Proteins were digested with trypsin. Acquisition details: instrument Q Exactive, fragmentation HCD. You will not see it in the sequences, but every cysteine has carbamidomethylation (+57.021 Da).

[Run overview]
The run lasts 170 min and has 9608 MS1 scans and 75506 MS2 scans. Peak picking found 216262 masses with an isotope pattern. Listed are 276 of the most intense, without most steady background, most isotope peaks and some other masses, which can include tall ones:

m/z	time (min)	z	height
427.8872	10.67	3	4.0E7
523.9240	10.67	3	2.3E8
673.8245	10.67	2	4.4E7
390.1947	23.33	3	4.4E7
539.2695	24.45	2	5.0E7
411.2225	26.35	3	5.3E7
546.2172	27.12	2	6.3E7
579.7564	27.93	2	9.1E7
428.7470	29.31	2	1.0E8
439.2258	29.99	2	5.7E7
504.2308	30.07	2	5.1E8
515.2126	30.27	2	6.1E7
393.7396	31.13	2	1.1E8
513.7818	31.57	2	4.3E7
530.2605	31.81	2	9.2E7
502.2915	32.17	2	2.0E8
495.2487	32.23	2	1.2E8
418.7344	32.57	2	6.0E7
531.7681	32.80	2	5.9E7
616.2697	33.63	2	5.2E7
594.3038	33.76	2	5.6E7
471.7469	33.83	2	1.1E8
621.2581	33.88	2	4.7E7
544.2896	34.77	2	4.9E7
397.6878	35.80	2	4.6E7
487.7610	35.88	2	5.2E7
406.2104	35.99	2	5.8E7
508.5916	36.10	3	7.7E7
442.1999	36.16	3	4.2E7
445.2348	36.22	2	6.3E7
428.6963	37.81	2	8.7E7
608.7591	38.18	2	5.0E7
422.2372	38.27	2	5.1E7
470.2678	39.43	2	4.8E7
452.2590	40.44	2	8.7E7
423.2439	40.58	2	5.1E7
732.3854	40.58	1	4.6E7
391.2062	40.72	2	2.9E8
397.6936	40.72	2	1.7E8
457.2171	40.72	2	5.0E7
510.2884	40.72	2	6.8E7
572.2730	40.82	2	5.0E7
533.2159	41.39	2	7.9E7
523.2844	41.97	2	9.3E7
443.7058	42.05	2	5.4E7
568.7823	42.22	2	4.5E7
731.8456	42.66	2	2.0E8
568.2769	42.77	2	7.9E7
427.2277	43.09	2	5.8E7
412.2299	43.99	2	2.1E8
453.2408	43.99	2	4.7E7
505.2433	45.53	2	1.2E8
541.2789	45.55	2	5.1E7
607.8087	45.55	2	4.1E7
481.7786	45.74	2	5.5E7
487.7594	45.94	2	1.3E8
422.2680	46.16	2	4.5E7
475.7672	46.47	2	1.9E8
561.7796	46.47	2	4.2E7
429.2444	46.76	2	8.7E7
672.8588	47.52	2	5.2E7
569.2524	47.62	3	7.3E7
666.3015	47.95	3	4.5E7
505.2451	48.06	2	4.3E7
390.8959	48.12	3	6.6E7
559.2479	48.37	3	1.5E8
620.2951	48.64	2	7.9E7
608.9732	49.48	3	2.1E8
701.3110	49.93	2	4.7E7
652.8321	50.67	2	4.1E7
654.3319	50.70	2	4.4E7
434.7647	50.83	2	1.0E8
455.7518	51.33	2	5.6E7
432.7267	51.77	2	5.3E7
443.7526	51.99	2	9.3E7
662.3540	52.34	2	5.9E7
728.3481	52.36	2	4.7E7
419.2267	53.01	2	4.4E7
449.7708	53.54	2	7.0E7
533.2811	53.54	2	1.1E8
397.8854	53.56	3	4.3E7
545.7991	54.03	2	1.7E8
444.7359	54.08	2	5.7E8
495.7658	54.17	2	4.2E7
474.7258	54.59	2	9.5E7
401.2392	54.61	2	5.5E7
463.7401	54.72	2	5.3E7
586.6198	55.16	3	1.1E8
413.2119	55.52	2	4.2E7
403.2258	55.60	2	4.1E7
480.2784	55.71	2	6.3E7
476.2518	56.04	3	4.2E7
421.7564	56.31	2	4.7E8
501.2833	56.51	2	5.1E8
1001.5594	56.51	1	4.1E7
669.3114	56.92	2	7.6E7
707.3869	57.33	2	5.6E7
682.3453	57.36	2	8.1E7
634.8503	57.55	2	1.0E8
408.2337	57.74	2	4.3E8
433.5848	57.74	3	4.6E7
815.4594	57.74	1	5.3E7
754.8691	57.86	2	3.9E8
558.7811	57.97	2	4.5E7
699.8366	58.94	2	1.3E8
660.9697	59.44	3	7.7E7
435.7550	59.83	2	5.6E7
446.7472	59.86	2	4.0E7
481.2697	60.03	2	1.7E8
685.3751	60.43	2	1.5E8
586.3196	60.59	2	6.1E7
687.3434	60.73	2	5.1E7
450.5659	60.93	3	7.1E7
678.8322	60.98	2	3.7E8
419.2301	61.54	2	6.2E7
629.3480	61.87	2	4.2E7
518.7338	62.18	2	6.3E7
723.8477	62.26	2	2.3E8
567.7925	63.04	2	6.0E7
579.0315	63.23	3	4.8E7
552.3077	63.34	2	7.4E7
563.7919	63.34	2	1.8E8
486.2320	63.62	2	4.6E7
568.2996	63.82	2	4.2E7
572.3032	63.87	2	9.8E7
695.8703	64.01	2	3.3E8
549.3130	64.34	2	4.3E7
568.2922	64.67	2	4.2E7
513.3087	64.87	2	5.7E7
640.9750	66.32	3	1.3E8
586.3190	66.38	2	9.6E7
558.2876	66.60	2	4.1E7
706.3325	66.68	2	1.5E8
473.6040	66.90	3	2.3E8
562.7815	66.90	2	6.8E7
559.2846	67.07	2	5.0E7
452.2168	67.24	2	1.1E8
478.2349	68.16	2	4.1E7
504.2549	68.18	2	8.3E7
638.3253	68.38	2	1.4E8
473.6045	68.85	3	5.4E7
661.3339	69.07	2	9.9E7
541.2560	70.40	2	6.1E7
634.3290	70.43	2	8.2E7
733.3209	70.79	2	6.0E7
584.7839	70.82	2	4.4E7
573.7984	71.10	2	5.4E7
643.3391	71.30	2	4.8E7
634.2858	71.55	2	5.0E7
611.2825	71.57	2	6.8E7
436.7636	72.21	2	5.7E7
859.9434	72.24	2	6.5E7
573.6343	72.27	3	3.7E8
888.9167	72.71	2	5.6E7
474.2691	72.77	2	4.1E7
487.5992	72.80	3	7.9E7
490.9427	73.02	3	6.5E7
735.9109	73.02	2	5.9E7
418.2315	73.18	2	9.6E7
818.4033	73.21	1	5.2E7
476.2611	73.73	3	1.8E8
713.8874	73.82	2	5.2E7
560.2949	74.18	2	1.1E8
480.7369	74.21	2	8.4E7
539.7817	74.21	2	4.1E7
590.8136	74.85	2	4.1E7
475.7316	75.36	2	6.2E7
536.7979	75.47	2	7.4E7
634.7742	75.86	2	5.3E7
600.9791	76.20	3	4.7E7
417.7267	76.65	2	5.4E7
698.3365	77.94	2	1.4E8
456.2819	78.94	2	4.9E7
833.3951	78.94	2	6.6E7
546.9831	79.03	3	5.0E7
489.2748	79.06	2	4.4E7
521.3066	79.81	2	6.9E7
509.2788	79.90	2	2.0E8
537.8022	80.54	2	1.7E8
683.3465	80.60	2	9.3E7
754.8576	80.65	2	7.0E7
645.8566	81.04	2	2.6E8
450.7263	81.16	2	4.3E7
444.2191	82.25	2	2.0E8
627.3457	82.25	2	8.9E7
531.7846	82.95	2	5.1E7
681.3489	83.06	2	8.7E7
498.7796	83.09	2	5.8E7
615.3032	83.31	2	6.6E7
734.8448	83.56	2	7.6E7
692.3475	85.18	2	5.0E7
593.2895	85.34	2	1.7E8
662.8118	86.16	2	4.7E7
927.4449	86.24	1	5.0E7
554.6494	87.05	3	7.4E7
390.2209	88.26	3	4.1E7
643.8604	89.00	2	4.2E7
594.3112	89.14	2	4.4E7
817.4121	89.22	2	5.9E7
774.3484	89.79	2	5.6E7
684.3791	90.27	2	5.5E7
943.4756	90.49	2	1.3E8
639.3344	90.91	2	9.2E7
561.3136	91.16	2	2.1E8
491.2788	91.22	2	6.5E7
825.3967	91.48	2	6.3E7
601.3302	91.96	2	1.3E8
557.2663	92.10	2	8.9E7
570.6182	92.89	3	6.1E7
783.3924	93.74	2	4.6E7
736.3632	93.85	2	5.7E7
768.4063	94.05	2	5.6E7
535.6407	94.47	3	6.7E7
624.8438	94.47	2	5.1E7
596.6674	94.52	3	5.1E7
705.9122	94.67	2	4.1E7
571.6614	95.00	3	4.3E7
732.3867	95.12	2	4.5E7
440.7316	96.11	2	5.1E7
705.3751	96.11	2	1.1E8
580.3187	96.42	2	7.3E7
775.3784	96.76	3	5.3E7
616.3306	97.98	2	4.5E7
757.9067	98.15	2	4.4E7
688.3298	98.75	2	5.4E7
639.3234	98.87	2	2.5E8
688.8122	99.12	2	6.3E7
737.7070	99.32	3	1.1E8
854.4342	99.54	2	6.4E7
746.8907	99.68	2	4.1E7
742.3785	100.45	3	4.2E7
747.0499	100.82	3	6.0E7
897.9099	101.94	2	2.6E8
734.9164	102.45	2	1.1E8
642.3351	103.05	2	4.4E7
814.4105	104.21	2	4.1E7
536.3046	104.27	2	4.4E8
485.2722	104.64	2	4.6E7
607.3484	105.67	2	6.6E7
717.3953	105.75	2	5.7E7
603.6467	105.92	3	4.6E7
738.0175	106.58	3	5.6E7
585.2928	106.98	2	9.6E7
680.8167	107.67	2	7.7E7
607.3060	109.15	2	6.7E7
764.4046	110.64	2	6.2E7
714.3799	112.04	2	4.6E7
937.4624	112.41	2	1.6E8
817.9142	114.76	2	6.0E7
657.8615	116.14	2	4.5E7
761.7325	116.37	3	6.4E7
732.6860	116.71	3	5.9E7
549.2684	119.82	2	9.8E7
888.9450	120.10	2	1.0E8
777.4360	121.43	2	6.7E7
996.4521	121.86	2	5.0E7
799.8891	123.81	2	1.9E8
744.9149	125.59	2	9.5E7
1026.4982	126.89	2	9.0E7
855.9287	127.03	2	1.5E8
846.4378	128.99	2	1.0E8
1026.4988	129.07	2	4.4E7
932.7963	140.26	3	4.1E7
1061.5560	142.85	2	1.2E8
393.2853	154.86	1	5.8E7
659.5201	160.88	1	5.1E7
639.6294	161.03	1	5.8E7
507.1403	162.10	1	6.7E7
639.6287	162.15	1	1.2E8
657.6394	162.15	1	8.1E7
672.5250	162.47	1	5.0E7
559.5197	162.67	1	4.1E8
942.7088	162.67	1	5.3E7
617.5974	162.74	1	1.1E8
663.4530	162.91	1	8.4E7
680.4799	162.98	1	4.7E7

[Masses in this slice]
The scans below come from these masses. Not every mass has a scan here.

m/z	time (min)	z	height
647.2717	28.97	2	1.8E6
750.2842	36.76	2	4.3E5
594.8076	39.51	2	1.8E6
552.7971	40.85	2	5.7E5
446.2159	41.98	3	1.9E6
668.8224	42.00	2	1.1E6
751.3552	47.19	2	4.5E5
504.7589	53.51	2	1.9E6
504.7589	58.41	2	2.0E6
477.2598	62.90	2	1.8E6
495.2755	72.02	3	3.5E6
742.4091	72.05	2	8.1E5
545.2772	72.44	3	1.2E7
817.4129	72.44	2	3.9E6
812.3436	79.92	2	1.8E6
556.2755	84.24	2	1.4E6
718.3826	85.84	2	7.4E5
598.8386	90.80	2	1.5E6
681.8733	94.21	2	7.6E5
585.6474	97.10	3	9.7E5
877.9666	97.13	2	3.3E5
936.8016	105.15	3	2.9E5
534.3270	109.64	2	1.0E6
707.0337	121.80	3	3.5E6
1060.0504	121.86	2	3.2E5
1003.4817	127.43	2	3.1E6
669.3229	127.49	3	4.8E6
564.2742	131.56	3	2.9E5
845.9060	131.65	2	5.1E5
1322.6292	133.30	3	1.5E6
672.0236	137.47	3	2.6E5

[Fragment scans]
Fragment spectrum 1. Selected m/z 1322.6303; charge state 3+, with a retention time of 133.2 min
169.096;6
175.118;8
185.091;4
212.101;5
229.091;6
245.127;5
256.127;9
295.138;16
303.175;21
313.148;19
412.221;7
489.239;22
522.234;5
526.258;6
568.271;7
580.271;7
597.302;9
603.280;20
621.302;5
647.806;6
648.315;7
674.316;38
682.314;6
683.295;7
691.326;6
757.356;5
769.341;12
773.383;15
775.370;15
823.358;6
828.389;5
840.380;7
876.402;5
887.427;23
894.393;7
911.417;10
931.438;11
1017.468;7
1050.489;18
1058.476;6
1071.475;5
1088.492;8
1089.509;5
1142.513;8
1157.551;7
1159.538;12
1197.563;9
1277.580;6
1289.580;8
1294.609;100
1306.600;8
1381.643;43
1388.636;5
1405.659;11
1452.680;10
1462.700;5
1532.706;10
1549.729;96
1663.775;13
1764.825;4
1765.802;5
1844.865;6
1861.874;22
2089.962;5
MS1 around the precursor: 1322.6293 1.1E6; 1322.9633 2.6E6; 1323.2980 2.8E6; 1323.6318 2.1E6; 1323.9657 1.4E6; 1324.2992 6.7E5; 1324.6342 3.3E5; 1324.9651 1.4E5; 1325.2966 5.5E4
Potential peptides: unknown

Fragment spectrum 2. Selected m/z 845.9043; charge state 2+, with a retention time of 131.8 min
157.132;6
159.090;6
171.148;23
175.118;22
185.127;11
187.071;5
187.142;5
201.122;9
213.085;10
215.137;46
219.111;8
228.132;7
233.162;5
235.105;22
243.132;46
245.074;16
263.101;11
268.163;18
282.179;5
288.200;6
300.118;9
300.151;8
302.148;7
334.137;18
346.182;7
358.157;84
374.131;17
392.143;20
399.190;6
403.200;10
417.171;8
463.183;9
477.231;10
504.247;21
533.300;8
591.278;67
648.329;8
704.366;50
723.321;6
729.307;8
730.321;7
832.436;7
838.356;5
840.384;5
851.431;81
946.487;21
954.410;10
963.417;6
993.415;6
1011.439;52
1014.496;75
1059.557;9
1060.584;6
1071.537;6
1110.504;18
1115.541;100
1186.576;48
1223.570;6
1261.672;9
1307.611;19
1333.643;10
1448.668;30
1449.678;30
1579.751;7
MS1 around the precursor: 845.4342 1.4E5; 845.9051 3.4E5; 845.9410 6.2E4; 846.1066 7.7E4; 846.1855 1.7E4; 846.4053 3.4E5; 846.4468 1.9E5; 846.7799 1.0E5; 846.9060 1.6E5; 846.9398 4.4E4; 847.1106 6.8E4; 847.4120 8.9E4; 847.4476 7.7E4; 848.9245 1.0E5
Potential peptides:
  IEDFATYFLSTGGNR (secure)
What each peak is: y1 (175.12), int(LS) (201.12), a2 (215.14), int(FA) (219.11), int(DF-28) (235.11), b2 (243.13), int(ED) (245.07), int(DF) (263.10), int(DFA) (334.14), y3 (346.18), b3 (358.16), int(EDF-18) (374.13), int(EDF) (392.14), y4 (403.20), y5 (504.25), y6 (591.28), y7 (704.37), y8 (851.43), y9 (1014.50), y10 (1115.54), y11 (1186.58), y12 (1333.64), y13 (1448.67), y13 iso1 (1449.68)

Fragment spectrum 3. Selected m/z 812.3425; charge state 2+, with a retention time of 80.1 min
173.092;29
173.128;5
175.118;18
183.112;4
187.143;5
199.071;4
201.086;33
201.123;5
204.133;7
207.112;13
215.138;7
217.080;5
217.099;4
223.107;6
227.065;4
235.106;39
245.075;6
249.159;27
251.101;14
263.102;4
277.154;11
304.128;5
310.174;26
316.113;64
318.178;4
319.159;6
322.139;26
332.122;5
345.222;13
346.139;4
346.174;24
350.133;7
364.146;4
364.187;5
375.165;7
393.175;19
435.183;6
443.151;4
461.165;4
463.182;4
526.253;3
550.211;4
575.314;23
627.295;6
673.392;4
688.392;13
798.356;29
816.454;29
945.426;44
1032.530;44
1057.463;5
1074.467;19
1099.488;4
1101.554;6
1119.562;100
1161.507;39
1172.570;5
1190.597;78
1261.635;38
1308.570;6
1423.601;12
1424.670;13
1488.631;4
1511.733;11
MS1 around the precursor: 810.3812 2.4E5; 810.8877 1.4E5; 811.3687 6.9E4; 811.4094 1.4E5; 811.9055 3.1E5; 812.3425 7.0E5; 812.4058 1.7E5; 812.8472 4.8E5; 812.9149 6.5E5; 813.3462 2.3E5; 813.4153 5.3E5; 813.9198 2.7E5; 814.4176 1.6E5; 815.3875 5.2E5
Potential peptides:
  AEDFSEFGNTTDYK (secure)
What each peak is: a2 (173.09), b2 (201.09), y2 (310.17), b3 (316.11), int(DFS-18) (332.12), int(FSE-18) (346.14), int(DFS) (350.13), int(FSE) (364.15), a4 (435.18), b4 (463.18), y4 (526.25), b5 (550.21), y5 (627.30), y7 (798.36), y8 (945.43), y9 (1074.47), y10 (1161.51), y11 (1308.57), y12 (1423.60)

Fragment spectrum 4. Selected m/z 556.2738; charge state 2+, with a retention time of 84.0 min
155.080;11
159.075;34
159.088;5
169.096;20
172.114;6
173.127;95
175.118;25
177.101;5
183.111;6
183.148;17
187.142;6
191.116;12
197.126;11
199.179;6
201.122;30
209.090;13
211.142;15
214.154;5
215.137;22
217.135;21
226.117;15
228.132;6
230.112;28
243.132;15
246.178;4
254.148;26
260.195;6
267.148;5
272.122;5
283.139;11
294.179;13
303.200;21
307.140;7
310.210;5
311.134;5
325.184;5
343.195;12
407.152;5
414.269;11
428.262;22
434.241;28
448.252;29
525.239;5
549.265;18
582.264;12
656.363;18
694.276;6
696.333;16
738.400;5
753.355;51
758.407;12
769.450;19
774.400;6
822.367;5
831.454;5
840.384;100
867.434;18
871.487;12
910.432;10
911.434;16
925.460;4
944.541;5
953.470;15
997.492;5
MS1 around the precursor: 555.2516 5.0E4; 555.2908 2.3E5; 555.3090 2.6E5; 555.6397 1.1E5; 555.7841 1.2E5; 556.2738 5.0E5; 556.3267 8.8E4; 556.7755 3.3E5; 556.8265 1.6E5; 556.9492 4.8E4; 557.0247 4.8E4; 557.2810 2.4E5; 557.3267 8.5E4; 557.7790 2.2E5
Potential peptides:
  ASLSGFDMGVK (secure)
What each peak is: b2 (159.08), y2 (246.18), b3-18 (254.15), y3 (303.20), int(SGFD) (407.15), y4 (434.24), y5 (549.27), y6 (696.33), y7 (753.36), y8-18 (822.37), y8 (840.38), y9 (953.47)

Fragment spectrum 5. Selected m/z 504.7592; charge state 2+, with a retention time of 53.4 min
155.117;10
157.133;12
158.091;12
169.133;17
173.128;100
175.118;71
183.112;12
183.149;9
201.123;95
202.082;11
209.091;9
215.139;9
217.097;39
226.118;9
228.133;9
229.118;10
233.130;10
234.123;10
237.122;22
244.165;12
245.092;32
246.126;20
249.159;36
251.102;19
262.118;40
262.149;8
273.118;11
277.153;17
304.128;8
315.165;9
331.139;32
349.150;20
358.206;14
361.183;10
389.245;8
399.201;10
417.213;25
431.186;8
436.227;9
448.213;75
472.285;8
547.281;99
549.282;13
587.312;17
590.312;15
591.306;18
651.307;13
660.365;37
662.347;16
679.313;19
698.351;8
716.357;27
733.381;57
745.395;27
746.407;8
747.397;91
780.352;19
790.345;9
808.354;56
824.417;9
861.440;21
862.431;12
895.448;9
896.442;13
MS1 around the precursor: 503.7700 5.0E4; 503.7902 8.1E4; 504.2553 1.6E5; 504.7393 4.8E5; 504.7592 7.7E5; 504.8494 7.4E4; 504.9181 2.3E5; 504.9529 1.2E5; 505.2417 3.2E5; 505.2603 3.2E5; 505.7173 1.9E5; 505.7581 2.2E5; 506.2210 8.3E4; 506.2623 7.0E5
Potential peptides:
  FNSLVSADR (secure)
What each peak is: y1-17 (158.09), y1 (175.12), a2 (234.12), b2-17 (245.09), b2 (262.12), y2-17 (273.12), int(NSL) (315.17), b3-18 (331.14), b3 (349.15), y3 (361.18), y4-17 (431.19), y4 (448.21), y5 (547.28), y6 (660.37), y7 (747.40), y8 (861.44)

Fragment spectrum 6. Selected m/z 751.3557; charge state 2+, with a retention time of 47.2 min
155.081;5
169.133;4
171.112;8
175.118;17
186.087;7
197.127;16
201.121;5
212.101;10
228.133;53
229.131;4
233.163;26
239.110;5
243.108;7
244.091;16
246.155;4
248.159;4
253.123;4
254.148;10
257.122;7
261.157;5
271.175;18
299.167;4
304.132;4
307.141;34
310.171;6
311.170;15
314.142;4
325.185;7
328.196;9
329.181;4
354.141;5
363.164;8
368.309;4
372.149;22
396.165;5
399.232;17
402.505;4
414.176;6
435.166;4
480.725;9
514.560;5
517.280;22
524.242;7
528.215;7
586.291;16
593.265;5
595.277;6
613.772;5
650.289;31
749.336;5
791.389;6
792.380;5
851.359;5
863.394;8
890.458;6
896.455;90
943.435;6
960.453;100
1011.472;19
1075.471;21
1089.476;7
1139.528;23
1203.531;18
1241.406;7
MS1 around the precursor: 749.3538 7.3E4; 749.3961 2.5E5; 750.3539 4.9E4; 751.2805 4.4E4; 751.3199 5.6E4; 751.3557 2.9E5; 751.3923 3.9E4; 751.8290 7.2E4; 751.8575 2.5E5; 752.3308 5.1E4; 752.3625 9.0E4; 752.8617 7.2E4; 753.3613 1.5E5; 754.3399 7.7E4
Potential peptides:
  GLGAGADPNVGM[Oxidation]EAAR (secure)
What each peak is: b2 (171.11), y1 (175.12), int(GAG) (186.09), b3 (228.13), y2-17 (229.13), int(GAD) (244.09), y2 (246.16), int(GAGA) (257.12), a4 (271.18), b4 (299.17), int(VGM[Oxidation]) (304.13), int(PNV) (311.17), y9^2 (480.73), b7-18 (524.24), y6-64 (586.29), y5 (593.27), y6 (650.29), y8 (863.39), y9-64 (896.46), y9-17 (943.44), y9 (960.45), y10-64 (1011.47), y10 (1075.47), y12-64 (1139.53), y12 (1203.53)

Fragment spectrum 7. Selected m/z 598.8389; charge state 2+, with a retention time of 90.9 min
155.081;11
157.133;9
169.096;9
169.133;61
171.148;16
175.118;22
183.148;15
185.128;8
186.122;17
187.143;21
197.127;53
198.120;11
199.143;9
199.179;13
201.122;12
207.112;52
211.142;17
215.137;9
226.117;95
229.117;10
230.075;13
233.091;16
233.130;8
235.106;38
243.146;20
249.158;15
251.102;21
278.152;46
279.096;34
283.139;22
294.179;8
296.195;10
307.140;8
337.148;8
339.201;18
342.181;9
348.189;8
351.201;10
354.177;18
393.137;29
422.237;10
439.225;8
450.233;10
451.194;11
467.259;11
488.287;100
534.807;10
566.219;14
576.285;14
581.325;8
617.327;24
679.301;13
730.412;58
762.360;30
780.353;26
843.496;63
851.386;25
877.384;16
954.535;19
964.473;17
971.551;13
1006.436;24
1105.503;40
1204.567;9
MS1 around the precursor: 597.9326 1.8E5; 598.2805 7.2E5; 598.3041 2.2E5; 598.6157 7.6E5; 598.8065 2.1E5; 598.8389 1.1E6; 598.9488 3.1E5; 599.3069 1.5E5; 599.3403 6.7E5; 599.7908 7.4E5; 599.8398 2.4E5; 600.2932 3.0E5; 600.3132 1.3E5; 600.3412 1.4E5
Potential peptides:
  AGPQLIEPIMK (secure)
What each peak is: a3 (198.12), b3 (226.12), y2 (278.15), int(GPQ) (283.14), b4-17 (337.15), int(PQL) (339.20), int(PIM) (342.18), b4 (354.18), b5-17 (450.23), b5 (467.26), y4 (488.29), y9^2 (534.81), int(PQLIE) (581.33), y5 (617.33), y6 (730.41), y7 (843.50), y8-17 (954.54), y8 (971.55)

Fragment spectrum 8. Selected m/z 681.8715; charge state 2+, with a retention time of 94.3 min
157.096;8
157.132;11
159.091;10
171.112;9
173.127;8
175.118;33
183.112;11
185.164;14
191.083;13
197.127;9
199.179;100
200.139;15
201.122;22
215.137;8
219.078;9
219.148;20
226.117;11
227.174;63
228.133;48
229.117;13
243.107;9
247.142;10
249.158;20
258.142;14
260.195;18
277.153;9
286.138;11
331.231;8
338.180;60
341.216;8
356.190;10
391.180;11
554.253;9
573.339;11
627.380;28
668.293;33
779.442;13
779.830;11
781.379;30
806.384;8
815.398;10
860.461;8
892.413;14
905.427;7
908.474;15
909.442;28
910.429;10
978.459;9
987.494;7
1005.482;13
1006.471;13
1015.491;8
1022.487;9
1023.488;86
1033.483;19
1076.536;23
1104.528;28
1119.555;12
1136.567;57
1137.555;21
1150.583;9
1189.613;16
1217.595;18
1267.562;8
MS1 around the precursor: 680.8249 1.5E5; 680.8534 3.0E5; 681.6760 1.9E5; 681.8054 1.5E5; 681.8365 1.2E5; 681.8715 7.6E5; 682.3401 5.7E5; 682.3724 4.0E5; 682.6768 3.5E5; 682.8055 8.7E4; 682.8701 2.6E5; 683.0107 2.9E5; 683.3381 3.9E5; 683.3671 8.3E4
Potential peptides:
  LLLNQLNTDYR (secure)
What each peak is: y1 (175.12), a2 (199.18), int(LN-28) (200.14), b2 (227.17), int(LN) (228.13), int(NQ) (243.11), y2 (338.18), int(LLN) (341.22), int(LNQ) (356.19), y4 (554.25), y5 (668.29), y6 (781.38), y7-17 (892.41), y7 (909.44), y8 (1023.49), y9 (1136.57)

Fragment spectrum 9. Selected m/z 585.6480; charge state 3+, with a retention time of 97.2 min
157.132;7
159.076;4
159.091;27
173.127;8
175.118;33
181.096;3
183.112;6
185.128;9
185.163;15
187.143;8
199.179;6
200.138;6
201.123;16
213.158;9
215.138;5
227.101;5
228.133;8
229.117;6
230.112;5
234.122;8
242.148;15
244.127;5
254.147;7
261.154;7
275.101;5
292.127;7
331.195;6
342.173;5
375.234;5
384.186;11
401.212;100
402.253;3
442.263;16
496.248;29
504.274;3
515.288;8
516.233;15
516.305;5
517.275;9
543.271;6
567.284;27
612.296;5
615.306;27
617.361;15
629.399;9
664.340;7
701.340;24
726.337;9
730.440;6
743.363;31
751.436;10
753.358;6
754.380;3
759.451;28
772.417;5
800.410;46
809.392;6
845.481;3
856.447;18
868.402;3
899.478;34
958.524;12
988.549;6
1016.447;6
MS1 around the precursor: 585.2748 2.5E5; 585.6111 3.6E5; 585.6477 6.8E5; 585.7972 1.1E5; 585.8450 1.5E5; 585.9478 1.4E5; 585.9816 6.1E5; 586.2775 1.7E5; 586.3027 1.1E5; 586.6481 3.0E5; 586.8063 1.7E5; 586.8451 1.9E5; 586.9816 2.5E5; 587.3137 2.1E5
Potential peptides:
  KGDEISAVVLQVDPER (secure)
What each peak is: int(SA) (159.08), int(IS-28) (173.13), y1 (175.12), int(IS-18) (183.11), int(VL-28) (185.16), int(QV-28) (200.14), int(IS) (201.12), int(VL) (213.16), int(PE) (227.10), int(QV) (228.13), int(LQ) (242.15), b7-18^2 (342.17), y3-17 (384.19), y3 (401.21), y4 (516.23), b5 (543.27), b6-18 (612.30), y5 (615.31), b7 (701.34), y6-17 (726.34), y6 (743.36), a8 (772.42), b8 (800.41), y7 (856.45), b9 (899.48)

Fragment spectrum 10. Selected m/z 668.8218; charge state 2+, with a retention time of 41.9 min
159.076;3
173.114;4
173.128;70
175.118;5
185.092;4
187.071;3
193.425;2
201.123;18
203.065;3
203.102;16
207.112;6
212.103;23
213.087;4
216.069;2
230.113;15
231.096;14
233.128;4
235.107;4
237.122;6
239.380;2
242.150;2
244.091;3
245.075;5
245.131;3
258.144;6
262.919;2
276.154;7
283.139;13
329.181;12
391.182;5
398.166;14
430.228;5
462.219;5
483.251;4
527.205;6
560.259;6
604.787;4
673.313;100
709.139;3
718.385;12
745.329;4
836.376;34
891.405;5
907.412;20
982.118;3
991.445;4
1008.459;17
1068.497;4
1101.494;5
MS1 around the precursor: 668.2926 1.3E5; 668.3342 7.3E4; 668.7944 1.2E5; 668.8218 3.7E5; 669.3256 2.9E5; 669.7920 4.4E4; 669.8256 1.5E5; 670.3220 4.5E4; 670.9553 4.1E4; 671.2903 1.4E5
Potential peptides:
  SIQTAYPNADEK (secure)
What each peak is: int(AD-28) (159.08), a2 (173.13), int(AD) (187.07), b2 (201.12), int(AY-28) (207.11), int(PN) (212.10), int(QT) (230.11), int(AY) (235.11), int(IQ) (242.15), int(DE) (245.08), y2-18 (258.14), y2 (276.15), int(PNA) (283.14), b3 (329.18), y3 (391.18), int(PNAD) (398.17), b4 (430.23), y4 (462.22), b5-18 (483.25), int(PNADE) (527.21), y6 (673.31), y7 (836.38), y8 (907.41), y9 (1008.46)

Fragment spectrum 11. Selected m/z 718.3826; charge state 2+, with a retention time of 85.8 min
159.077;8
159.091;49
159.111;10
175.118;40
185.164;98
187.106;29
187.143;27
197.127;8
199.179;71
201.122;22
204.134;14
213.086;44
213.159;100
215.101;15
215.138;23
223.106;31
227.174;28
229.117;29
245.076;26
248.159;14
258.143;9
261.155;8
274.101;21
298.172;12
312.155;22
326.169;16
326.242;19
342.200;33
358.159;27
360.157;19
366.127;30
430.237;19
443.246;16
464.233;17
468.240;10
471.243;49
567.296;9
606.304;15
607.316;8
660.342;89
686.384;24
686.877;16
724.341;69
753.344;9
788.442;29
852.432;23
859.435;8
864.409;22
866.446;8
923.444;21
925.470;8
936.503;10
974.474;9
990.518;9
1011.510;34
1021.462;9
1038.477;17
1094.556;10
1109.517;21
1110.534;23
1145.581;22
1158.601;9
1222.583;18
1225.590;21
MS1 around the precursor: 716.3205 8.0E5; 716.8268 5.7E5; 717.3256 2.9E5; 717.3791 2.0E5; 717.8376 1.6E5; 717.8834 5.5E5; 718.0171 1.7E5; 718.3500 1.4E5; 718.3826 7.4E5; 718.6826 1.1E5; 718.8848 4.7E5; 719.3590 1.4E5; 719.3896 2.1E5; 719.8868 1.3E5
Potential peptides:
  LVLADGLM[Oxidation]AASETK at M+1 (secure)
What each peak is: a2 (185.16), b2 (213.16), y2 (248.16), b3 (326.24), y4 (464.23), y6 (606.30), y7 (753.34), y9 (923.44), y10-64 (974.47), y10-17 (1021.46), y10 (1038.48), y11 (1109.52), y12-64 (1158.60), y12 (1222.58)

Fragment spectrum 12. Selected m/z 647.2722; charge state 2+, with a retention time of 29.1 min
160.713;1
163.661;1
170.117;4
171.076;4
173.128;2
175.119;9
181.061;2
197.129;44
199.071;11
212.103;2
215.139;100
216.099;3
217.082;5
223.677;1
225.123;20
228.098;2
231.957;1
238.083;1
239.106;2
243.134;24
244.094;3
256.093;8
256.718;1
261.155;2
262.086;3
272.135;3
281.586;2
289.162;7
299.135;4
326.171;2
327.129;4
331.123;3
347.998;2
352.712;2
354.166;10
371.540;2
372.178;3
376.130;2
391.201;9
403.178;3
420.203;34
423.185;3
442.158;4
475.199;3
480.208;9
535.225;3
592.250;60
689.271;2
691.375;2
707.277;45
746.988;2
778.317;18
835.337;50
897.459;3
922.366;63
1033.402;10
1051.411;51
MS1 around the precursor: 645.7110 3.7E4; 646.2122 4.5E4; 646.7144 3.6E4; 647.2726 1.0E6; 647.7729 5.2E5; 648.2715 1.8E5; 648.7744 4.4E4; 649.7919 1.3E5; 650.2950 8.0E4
Potential peptides:
  EIESGADGDMNR (secure)
What each peak is: y1 (175.12), int(ES-18) (199.07), a2 (215.14), int(SGA) (216.10), int(ES) (217.08), b2-18 (225.12), b2 (243.13), int(GAD) (244.09), y2-17 (272.14), y2 (289.16), int(SGAD) (331.12), b3-18 (354.17), b3 (372.18), y3-17 (403.18), y3 (420.20), y4 (535.23), y5 (592.25), y6-18 (689.27), y6 (707.28), y7 (778.32), y8 (835.34), y9 (922.37), y10-18 (1033.40), y10 (1051.41)

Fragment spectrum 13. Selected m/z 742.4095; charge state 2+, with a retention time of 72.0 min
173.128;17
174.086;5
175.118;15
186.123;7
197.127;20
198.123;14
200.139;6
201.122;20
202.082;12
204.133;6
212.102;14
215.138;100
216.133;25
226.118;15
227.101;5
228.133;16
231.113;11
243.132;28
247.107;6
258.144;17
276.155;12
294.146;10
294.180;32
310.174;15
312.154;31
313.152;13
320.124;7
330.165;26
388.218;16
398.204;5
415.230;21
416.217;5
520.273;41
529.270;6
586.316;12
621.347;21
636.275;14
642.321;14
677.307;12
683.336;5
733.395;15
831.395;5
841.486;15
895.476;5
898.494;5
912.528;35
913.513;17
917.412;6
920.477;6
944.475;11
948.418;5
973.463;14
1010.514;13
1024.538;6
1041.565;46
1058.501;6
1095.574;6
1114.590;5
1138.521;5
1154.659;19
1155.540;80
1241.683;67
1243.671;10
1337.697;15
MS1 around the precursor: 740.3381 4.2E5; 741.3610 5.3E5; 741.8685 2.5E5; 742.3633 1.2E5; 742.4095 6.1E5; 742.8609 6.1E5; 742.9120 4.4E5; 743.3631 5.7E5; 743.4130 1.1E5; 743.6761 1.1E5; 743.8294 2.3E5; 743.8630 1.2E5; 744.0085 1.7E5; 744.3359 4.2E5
Potential peptides:
  EISLEAVRPNVEK (secure)
What each peak is: int(IS-28) (173.13), int(IS) (201.12), int(PN) (212.10), a2 (215.14), b2 (243.13), y2-18 (258.14), y2 (276.16), b3-18 (312.15), b3 (330.17), y5 (586.32), y11^2 (621.35), prec-18^2 (733.40), y7 (841.49), b8 (898.49), y8 (912.53), y9-17 (1024.54), y9 (1041.57), y10 (1154.66), y11 (1241.68), b12 (1337.70)

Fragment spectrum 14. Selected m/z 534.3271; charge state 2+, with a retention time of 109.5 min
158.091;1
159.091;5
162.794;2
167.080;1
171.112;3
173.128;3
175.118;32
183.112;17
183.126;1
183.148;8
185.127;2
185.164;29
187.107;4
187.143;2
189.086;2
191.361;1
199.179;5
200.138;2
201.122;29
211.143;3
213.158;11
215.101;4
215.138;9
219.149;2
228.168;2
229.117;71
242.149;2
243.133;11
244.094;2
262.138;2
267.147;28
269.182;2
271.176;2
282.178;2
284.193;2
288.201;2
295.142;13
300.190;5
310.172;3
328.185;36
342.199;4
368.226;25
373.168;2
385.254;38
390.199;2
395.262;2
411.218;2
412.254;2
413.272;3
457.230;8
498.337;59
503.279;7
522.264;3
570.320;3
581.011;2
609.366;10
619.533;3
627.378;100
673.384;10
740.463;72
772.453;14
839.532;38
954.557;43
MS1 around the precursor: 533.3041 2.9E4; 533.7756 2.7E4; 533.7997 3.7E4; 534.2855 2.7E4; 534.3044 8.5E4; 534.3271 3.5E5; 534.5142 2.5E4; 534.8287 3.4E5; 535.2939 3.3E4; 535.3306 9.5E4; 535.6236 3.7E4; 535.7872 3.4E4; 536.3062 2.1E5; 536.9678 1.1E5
Potential peptides:
  IDVIEIPLR (secure)
What each peak is: y1-17 (158.09), y1 (175.12), int(IP-28) (183.15), int(VI-28) (185.16), int(DV-28) (187.11), a2 (201.12), int(IP) (211.14), int(VI) (213.16), int(DV) (215.10), int(IE-28) (215.14), b2 (229.12), int(IE) (243.13), y2-17 (271.18), y2 (288.20), a3 (300.19), b3-18 (310.17), b3 (328.19), int(VIE) (342.20), y3-17 (368.23), y3 (385.25), int(DVIE) (457.23), y4 (498.34), y5-18 (609.37), y5 (627.38), y6 (740.46), y7 (839.53), y8 (954.56)

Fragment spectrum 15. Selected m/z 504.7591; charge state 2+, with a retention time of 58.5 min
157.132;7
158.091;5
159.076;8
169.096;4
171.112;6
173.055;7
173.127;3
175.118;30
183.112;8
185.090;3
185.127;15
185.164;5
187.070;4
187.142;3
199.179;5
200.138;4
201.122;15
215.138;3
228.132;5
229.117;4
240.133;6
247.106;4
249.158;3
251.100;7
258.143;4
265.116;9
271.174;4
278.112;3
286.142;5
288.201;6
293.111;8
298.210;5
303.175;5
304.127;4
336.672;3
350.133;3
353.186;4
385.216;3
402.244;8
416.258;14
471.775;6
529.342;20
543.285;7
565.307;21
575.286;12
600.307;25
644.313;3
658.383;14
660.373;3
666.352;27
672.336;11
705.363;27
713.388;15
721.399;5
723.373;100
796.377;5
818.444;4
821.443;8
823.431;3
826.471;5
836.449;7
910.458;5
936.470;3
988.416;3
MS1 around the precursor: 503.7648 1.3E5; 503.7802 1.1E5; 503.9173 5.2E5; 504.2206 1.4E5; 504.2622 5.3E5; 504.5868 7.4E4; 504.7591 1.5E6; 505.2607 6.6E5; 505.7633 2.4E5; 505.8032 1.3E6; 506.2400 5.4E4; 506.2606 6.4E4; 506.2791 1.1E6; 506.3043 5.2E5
Potential peptides:
  GDIGTYNLR (secure)
What each peak is: y1-17 (158.09), int(GT) (159.08), int(IG) (171.11), b2 (173.06), y1 (175.12), int(NL-28) (200.14), int(DI-28) (201.12), int(NL) (228.13), int(DI) (229.12), int(TY-18) (247.11), a3 (258.14), int(TY) (265.12), y2-17 (271.17), int(YN) (278.11), y2 (288.20), y6-18^2 (353.19), y3-17 (385.22), y3 (402.24), y4 (565.31), y5 (666.35), y6-18 (705.36), y6 (723.37), y7-18 (818.44), y7 (836.45)

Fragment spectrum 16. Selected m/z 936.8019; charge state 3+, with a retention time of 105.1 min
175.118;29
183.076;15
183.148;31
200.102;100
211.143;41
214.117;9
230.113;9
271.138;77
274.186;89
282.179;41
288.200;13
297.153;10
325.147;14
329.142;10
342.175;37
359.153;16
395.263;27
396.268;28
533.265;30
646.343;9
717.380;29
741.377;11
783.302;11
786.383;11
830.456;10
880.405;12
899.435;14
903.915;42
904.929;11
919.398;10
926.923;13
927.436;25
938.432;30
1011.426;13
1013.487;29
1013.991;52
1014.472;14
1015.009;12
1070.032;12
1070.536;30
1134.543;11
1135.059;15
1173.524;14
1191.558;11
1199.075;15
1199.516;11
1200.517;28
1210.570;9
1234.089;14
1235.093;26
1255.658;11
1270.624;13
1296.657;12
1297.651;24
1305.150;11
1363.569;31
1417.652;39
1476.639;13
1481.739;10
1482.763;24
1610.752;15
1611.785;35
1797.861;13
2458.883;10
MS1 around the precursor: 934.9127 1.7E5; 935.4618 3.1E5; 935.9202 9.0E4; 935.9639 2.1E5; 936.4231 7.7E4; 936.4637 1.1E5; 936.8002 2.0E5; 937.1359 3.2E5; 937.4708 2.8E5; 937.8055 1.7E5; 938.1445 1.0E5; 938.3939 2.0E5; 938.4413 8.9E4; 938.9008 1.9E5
Potential peptides:
  AQAAAQEITQSVENASGHNAIALSGDVR (secure)
What each peak is: y1 (175.12), b2-17 (183.08), b2 (200.10), int(AAA) (214.12), b3 (271.14), y2 (274.19), b4-17 (325.15), int(AQE) (329.14), b4 (342.18), int(SGDV) (359.15), y5 (533.27), y6 (646.34), y7 (717.38), y15^2 (741.38), y8 (830.46), y20^2 (1013.49), y20^2 iso1 (1013.99), y21^2 (1070.03), y21^2 iso1 (1070.54), y22^2 (1134.54), b25^2 (1210.57), y24^2 (1234.09), y13 (1296.66), y26^2 (1305.15), y15 (1481.74), y16 (1610.75)

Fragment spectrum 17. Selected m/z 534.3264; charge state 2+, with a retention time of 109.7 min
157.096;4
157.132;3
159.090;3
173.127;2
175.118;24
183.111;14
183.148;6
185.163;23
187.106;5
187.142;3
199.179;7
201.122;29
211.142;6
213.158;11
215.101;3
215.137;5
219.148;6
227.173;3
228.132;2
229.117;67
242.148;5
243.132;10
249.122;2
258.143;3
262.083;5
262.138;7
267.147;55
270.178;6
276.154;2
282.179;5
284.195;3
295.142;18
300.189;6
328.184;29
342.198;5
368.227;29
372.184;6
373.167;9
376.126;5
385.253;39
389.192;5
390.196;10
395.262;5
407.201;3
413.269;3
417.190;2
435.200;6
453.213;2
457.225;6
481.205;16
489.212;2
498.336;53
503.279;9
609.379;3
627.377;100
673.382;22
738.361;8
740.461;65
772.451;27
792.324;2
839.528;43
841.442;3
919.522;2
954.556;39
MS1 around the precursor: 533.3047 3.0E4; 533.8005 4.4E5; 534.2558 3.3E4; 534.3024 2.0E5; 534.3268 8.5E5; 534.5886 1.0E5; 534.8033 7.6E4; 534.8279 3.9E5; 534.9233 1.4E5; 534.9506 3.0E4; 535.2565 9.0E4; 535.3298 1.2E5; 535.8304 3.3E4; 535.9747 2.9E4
Same precursor as scan 14 and at about the same time. Recurring here: that scan's b3, y1, y3, y4, y5, y6, y7 and y8.
Potential peptides:
  IDVIEIPLR (secure)
What each peak is: y1 (175.12), int(IP-28) (183.15), int(VI-28) (185.16), int(DV-28) (187.11), a2 (201.12), int(IP) (211.14), int(VI) (213.16), int(DV) (215.10), int(IE-28) (215.14), b2 (229.12), int(IE) (243.13), a3 (300.19), b3 (328.18), int(VIE) (342.20), y3-17 (368.23), y3 (385.25), int(DVIE) (457.23), y4 (498.34), y5 (627.38), y6 (740.46), y7 (839.53), y8 (954.56)

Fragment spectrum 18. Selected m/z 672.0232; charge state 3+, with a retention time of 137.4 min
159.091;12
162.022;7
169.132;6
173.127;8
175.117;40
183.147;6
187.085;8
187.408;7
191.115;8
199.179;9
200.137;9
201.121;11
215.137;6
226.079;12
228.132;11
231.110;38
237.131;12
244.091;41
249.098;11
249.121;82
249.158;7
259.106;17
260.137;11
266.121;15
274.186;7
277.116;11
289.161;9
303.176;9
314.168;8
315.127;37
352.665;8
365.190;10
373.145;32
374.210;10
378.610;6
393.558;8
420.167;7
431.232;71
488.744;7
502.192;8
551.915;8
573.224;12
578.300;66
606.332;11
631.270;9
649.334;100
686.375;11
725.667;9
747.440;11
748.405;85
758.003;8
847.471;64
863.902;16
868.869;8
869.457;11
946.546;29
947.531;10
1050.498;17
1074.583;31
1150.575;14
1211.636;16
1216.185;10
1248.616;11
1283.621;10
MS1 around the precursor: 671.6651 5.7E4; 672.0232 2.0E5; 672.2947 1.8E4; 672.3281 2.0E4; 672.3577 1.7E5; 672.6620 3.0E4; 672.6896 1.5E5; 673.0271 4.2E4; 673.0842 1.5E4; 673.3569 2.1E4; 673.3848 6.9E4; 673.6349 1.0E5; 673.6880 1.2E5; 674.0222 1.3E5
Potential peptides:
  EFNEALVHQVVVAFGAGAR (secure)
What each peak is: y1 (175.12), int(QV-28) (200.14), int(NE-18) (226.08), int(QV) (228.13), int(VH) (237.13), int(NE) (244.09), a2 (249.12), b2-18 (259.11), int(HQ) (266.12), b2 (277.12), y3 (303.18), int(EAL) (314.17), int(NEA) (315.13), int(VHQ) (365.19), b3-18 (373.15), y4 (374.21), y5 (431.23), b4-18 (502.19), b5-18 (573.22), y6 (578.30), y12^2 (606.33), y7 (649.33), y8 (748.41), y9 (847.47), y17^2 (869.46), y10 (946.55), b9-18 (1050.50), y11 (1074.58), y12 (1211.64), b11-18 (1248.62)

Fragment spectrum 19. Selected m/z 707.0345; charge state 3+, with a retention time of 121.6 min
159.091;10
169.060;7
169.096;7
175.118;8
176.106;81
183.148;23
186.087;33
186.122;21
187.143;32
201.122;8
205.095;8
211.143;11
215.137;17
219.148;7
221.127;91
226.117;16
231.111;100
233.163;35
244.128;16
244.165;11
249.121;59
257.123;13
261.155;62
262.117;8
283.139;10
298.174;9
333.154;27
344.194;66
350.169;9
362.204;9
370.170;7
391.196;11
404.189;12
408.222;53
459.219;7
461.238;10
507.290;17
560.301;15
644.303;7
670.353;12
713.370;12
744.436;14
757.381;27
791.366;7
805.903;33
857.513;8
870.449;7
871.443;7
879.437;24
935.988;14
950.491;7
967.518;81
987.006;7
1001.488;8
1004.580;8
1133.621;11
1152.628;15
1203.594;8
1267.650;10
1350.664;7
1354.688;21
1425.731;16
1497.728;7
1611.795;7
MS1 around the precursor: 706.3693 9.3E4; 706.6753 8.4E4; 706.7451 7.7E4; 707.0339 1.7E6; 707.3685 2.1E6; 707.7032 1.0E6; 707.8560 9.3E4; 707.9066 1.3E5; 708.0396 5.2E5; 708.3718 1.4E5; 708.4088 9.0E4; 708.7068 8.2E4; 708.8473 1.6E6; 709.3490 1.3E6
Potential peptides:
  FTLFGQASDGKPISYVFNK (secure)
What each peak is: int(PI-28) (183.15), int(GQ) (186.09), int(GK) (186.12), int(TL-28) (187.14), int(IS) (201.12), int(FG) (205.10), int(PI) (211.14), int(TL) (215.14), a2 (221.13), b2-18 (231.11), y2-17 (244.13), b2 (249.12), int(GQA) (257.12), y2 (261.16), int(FN) (262.12), int(PIS) (298.17), int(FGQ) (333.15), b3-18 (344.19), int(SYV) (350.17), b3 (362.20), y3-17 (391.20), int(FGQA) (404.19), y3 (408.22), int(PISY) (461.24), y4 (507.29), int(PISYV) (560.30), y5 (670.35), y13^2 (713.37), y6 (757.38), y15^2 (805.90), y16-18^2 (870.45), y16^2 (879.44), y17^2 (935.99), y8-17 (950.49), y8 (967.52), b18^2 (987.01), y10 (1152.63), y11 (1267.65), y12 (1354.69), y13 (1425.73)

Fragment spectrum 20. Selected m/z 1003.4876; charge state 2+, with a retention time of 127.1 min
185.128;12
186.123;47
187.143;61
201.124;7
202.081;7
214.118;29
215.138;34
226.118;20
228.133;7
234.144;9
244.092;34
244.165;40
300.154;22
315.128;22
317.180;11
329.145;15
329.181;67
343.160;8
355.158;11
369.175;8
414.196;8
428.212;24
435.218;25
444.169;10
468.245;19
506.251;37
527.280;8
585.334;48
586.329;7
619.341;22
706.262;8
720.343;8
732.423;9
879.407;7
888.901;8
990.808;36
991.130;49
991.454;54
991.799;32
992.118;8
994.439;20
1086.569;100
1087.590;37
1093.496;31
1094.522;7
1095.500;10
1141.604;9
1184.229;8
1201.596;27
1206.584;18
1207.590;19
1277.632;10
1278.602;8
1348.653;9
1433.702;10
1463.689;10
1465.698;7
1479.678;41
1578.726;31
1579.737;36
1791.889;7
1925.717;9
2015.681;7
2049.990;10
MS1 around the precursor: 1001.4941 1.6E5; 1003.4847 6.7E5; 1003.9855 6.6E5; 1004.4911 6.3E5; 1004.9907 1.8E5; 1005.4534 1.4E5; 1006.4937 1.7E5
Potential peptides:
  TINVDDFDPQELLASNSK (secure)
What each peak is: a2 (187.14), b2 (215.14), y2 (234.14), int(NVD) (329.15), b3 (329.18), int(PQE) (355.16), y4 (435.22), int(NVDD) (444.17), int(PQEL) (468.25), y5 (506.25), y6 (619.34), y7 (732.42), y10 (1086.57), y11 (1201.60), y12 (1348.65), y13 (1463.69), y14 (1578.73), y14 iso1 (1579.74)

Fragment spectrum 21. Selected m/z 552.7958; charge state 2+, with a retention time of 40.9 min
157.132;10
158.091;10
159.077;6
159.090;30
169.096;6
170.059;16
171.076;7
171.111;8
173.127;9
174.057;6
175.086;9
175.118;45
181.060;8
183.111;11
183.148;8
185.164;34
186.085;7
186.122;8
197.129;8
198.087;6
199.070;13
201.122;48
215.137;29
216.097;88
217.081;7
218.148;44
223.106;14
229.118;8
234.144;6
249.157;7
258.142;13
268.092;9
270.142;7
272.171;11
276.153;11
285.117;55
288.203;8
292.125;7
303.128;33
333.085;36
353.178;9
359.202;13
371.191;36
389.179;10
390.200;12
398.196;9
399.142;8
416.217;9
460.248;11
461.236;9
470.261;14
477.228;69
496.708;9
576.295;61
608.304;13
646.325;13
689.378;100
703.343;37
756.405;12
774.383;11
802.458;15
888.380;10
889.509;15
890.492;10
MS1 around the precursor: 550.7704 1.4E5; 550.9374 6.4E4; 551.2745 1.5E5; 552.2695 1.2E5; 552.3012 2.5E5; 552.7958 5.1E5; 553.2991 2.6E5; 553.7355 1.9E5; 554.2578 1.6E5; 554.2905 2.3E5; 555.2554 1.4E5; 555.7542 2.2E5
Potential peptides:
  TNSIIVSGDAK (probable)
What each peak is: b2-18 (198.09), b2-17 (199.07), y2-17 (201.12), b2 (216.10), y2 (218.15), b3-18 (285.12), b3 (303.13), y4 (390.20), b4-18 (398.20), b4 (416.22), y5 (477.23), y6 (576.30), y7 (689.38), y8 (802.46)

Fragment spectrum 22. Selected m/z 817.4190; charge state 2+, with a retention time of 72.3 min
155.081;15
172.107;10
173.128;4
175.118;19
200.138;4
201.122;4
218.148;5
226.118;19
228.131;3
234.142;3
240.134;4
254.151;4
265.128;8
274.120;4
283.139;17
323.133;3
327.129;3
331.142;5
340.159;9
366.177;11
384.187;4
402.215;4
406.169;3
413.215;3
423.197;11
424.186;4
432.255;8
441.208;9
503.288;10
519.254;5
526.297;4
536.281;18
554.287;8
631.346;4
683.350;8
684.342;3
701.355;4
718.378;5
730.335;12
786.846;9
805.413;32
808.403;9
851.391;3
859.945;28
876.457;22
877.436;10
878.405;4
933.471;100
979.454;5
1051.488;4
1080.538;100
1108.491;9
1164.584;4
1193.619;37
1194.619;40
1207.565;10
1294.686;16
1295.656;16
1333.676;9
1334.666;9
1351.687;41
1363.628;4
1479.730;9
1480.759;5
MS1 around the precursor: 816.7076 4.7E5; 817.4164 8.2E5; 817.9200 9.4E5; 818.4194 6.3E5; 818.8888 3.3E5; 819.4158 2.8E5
Potential peptides:
  GPQGTLFGASSQAGTVR (secure)
What each peak is: b2 (155.08), int(TV-28) (173.13), y1 (175.12), int(TV) (201.12), int(PQ) (226.12), b3-18 (265.13), b3 (283.14), b4-17 (323.13), b4 (340.16), int(PQGT) (384.19), a5 (413.22), b5-18 (423.20), b5-17 (424.19), y4 (432.26), b5 (441.21), y5 (503.29), a6 (526.30), b6-18 (536.28), b6 (554.29), y6 (631.35), b7-18 (683.35), b7 (701.36), y7 (718.38), y8 (805.41), prec-18^2 (808.40), y9 (876.46), y10 (933.47), y11 (1080.54), y12 (1193.62), y12 iso1 (1194.62), y13 (1294.69), y14-18 (1333.68), y14-17 (1334.67), y14 (1351.69), y15 (1479.73)

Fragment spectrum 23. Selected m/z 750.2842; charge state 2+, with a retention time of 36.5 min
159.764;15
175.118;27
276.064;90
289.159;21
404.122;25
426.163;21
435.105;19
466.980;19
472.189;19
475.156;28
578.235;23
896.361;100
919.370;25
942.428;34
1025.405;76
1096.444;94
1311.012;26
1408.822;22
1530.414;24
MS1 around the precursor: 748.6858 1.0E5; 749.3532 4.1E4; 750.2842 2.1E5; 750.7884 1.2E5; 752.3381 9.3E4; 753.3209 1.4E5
Potential peptides:
  DCQAEFGNCENR (secure)
What each peak is: y1 (175.12), b2 (276.06), y2 (289.16), b3 (404.12), b4 (475.16), y4 (578.24), y7 (896.36), y8 (1025.41), y9 (1096.44)

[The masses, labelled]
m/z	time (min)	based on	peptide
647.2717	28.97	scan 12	EIESGADGDMNR
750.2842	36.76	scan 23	DCQAEFGNCENR
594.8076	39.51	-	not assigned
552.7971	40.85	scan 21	TNSIIVSGDAK
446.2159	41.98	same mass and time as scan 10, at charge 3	SIQTAYPNADEK
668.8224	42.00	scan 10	SIQTAYPNADEK
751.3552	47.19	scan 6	GLGAGADPNVGM[Oxidation]EAAR
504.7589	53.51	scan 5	FNSLVSADR
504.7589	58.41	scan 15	GDIGTYNLR
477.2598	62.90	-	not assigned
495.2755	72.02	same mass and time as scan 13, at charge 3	EISLEAVRPNVEK
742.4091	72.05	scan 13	EISLEAVRPNVEK
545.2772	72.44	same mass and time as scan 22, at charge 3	GPQGTLFGASSQAGTVR
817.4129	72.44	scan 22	GPQGTLFGASSQAGTVR
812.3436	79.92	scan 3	AEDFSEFGNTTDYK
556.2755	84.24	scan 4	ASLSGFDMGVK
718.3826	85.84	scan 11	LVLADGLM[Oxidation]AASETK at M+1
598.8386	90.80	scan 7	AGPQLIEPIMK
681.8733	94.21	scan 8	LLLNQLNTDYR
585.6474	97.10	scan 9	KGDEISAVVLQVDPER
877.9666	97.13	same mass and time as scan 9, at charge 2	KGDEISAVVLQVDPER
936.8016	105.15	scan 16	AQAAAQEITQSVENASGHNAIALSGDVR
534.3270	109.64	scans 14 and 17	IDVIEIPLR
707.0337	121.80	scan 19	FTLFGQASDGKPISYVFNK
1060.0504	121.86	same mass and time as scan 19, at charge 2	FTLFGQASDGKPISYVFNK
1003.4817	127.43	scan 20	TINVDDFDPQELLASNSK
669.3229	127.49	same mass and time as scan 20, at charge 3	TINVDDFDPQELLASNSK
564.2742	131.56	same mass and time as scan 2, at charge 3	IEDFATYFLSTGGNR
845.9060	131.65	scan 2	IEDFATYFLSTGGNR
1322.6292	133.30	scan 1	not assigned
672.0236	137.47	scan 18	EFNEALVHQVVVAFGAGAR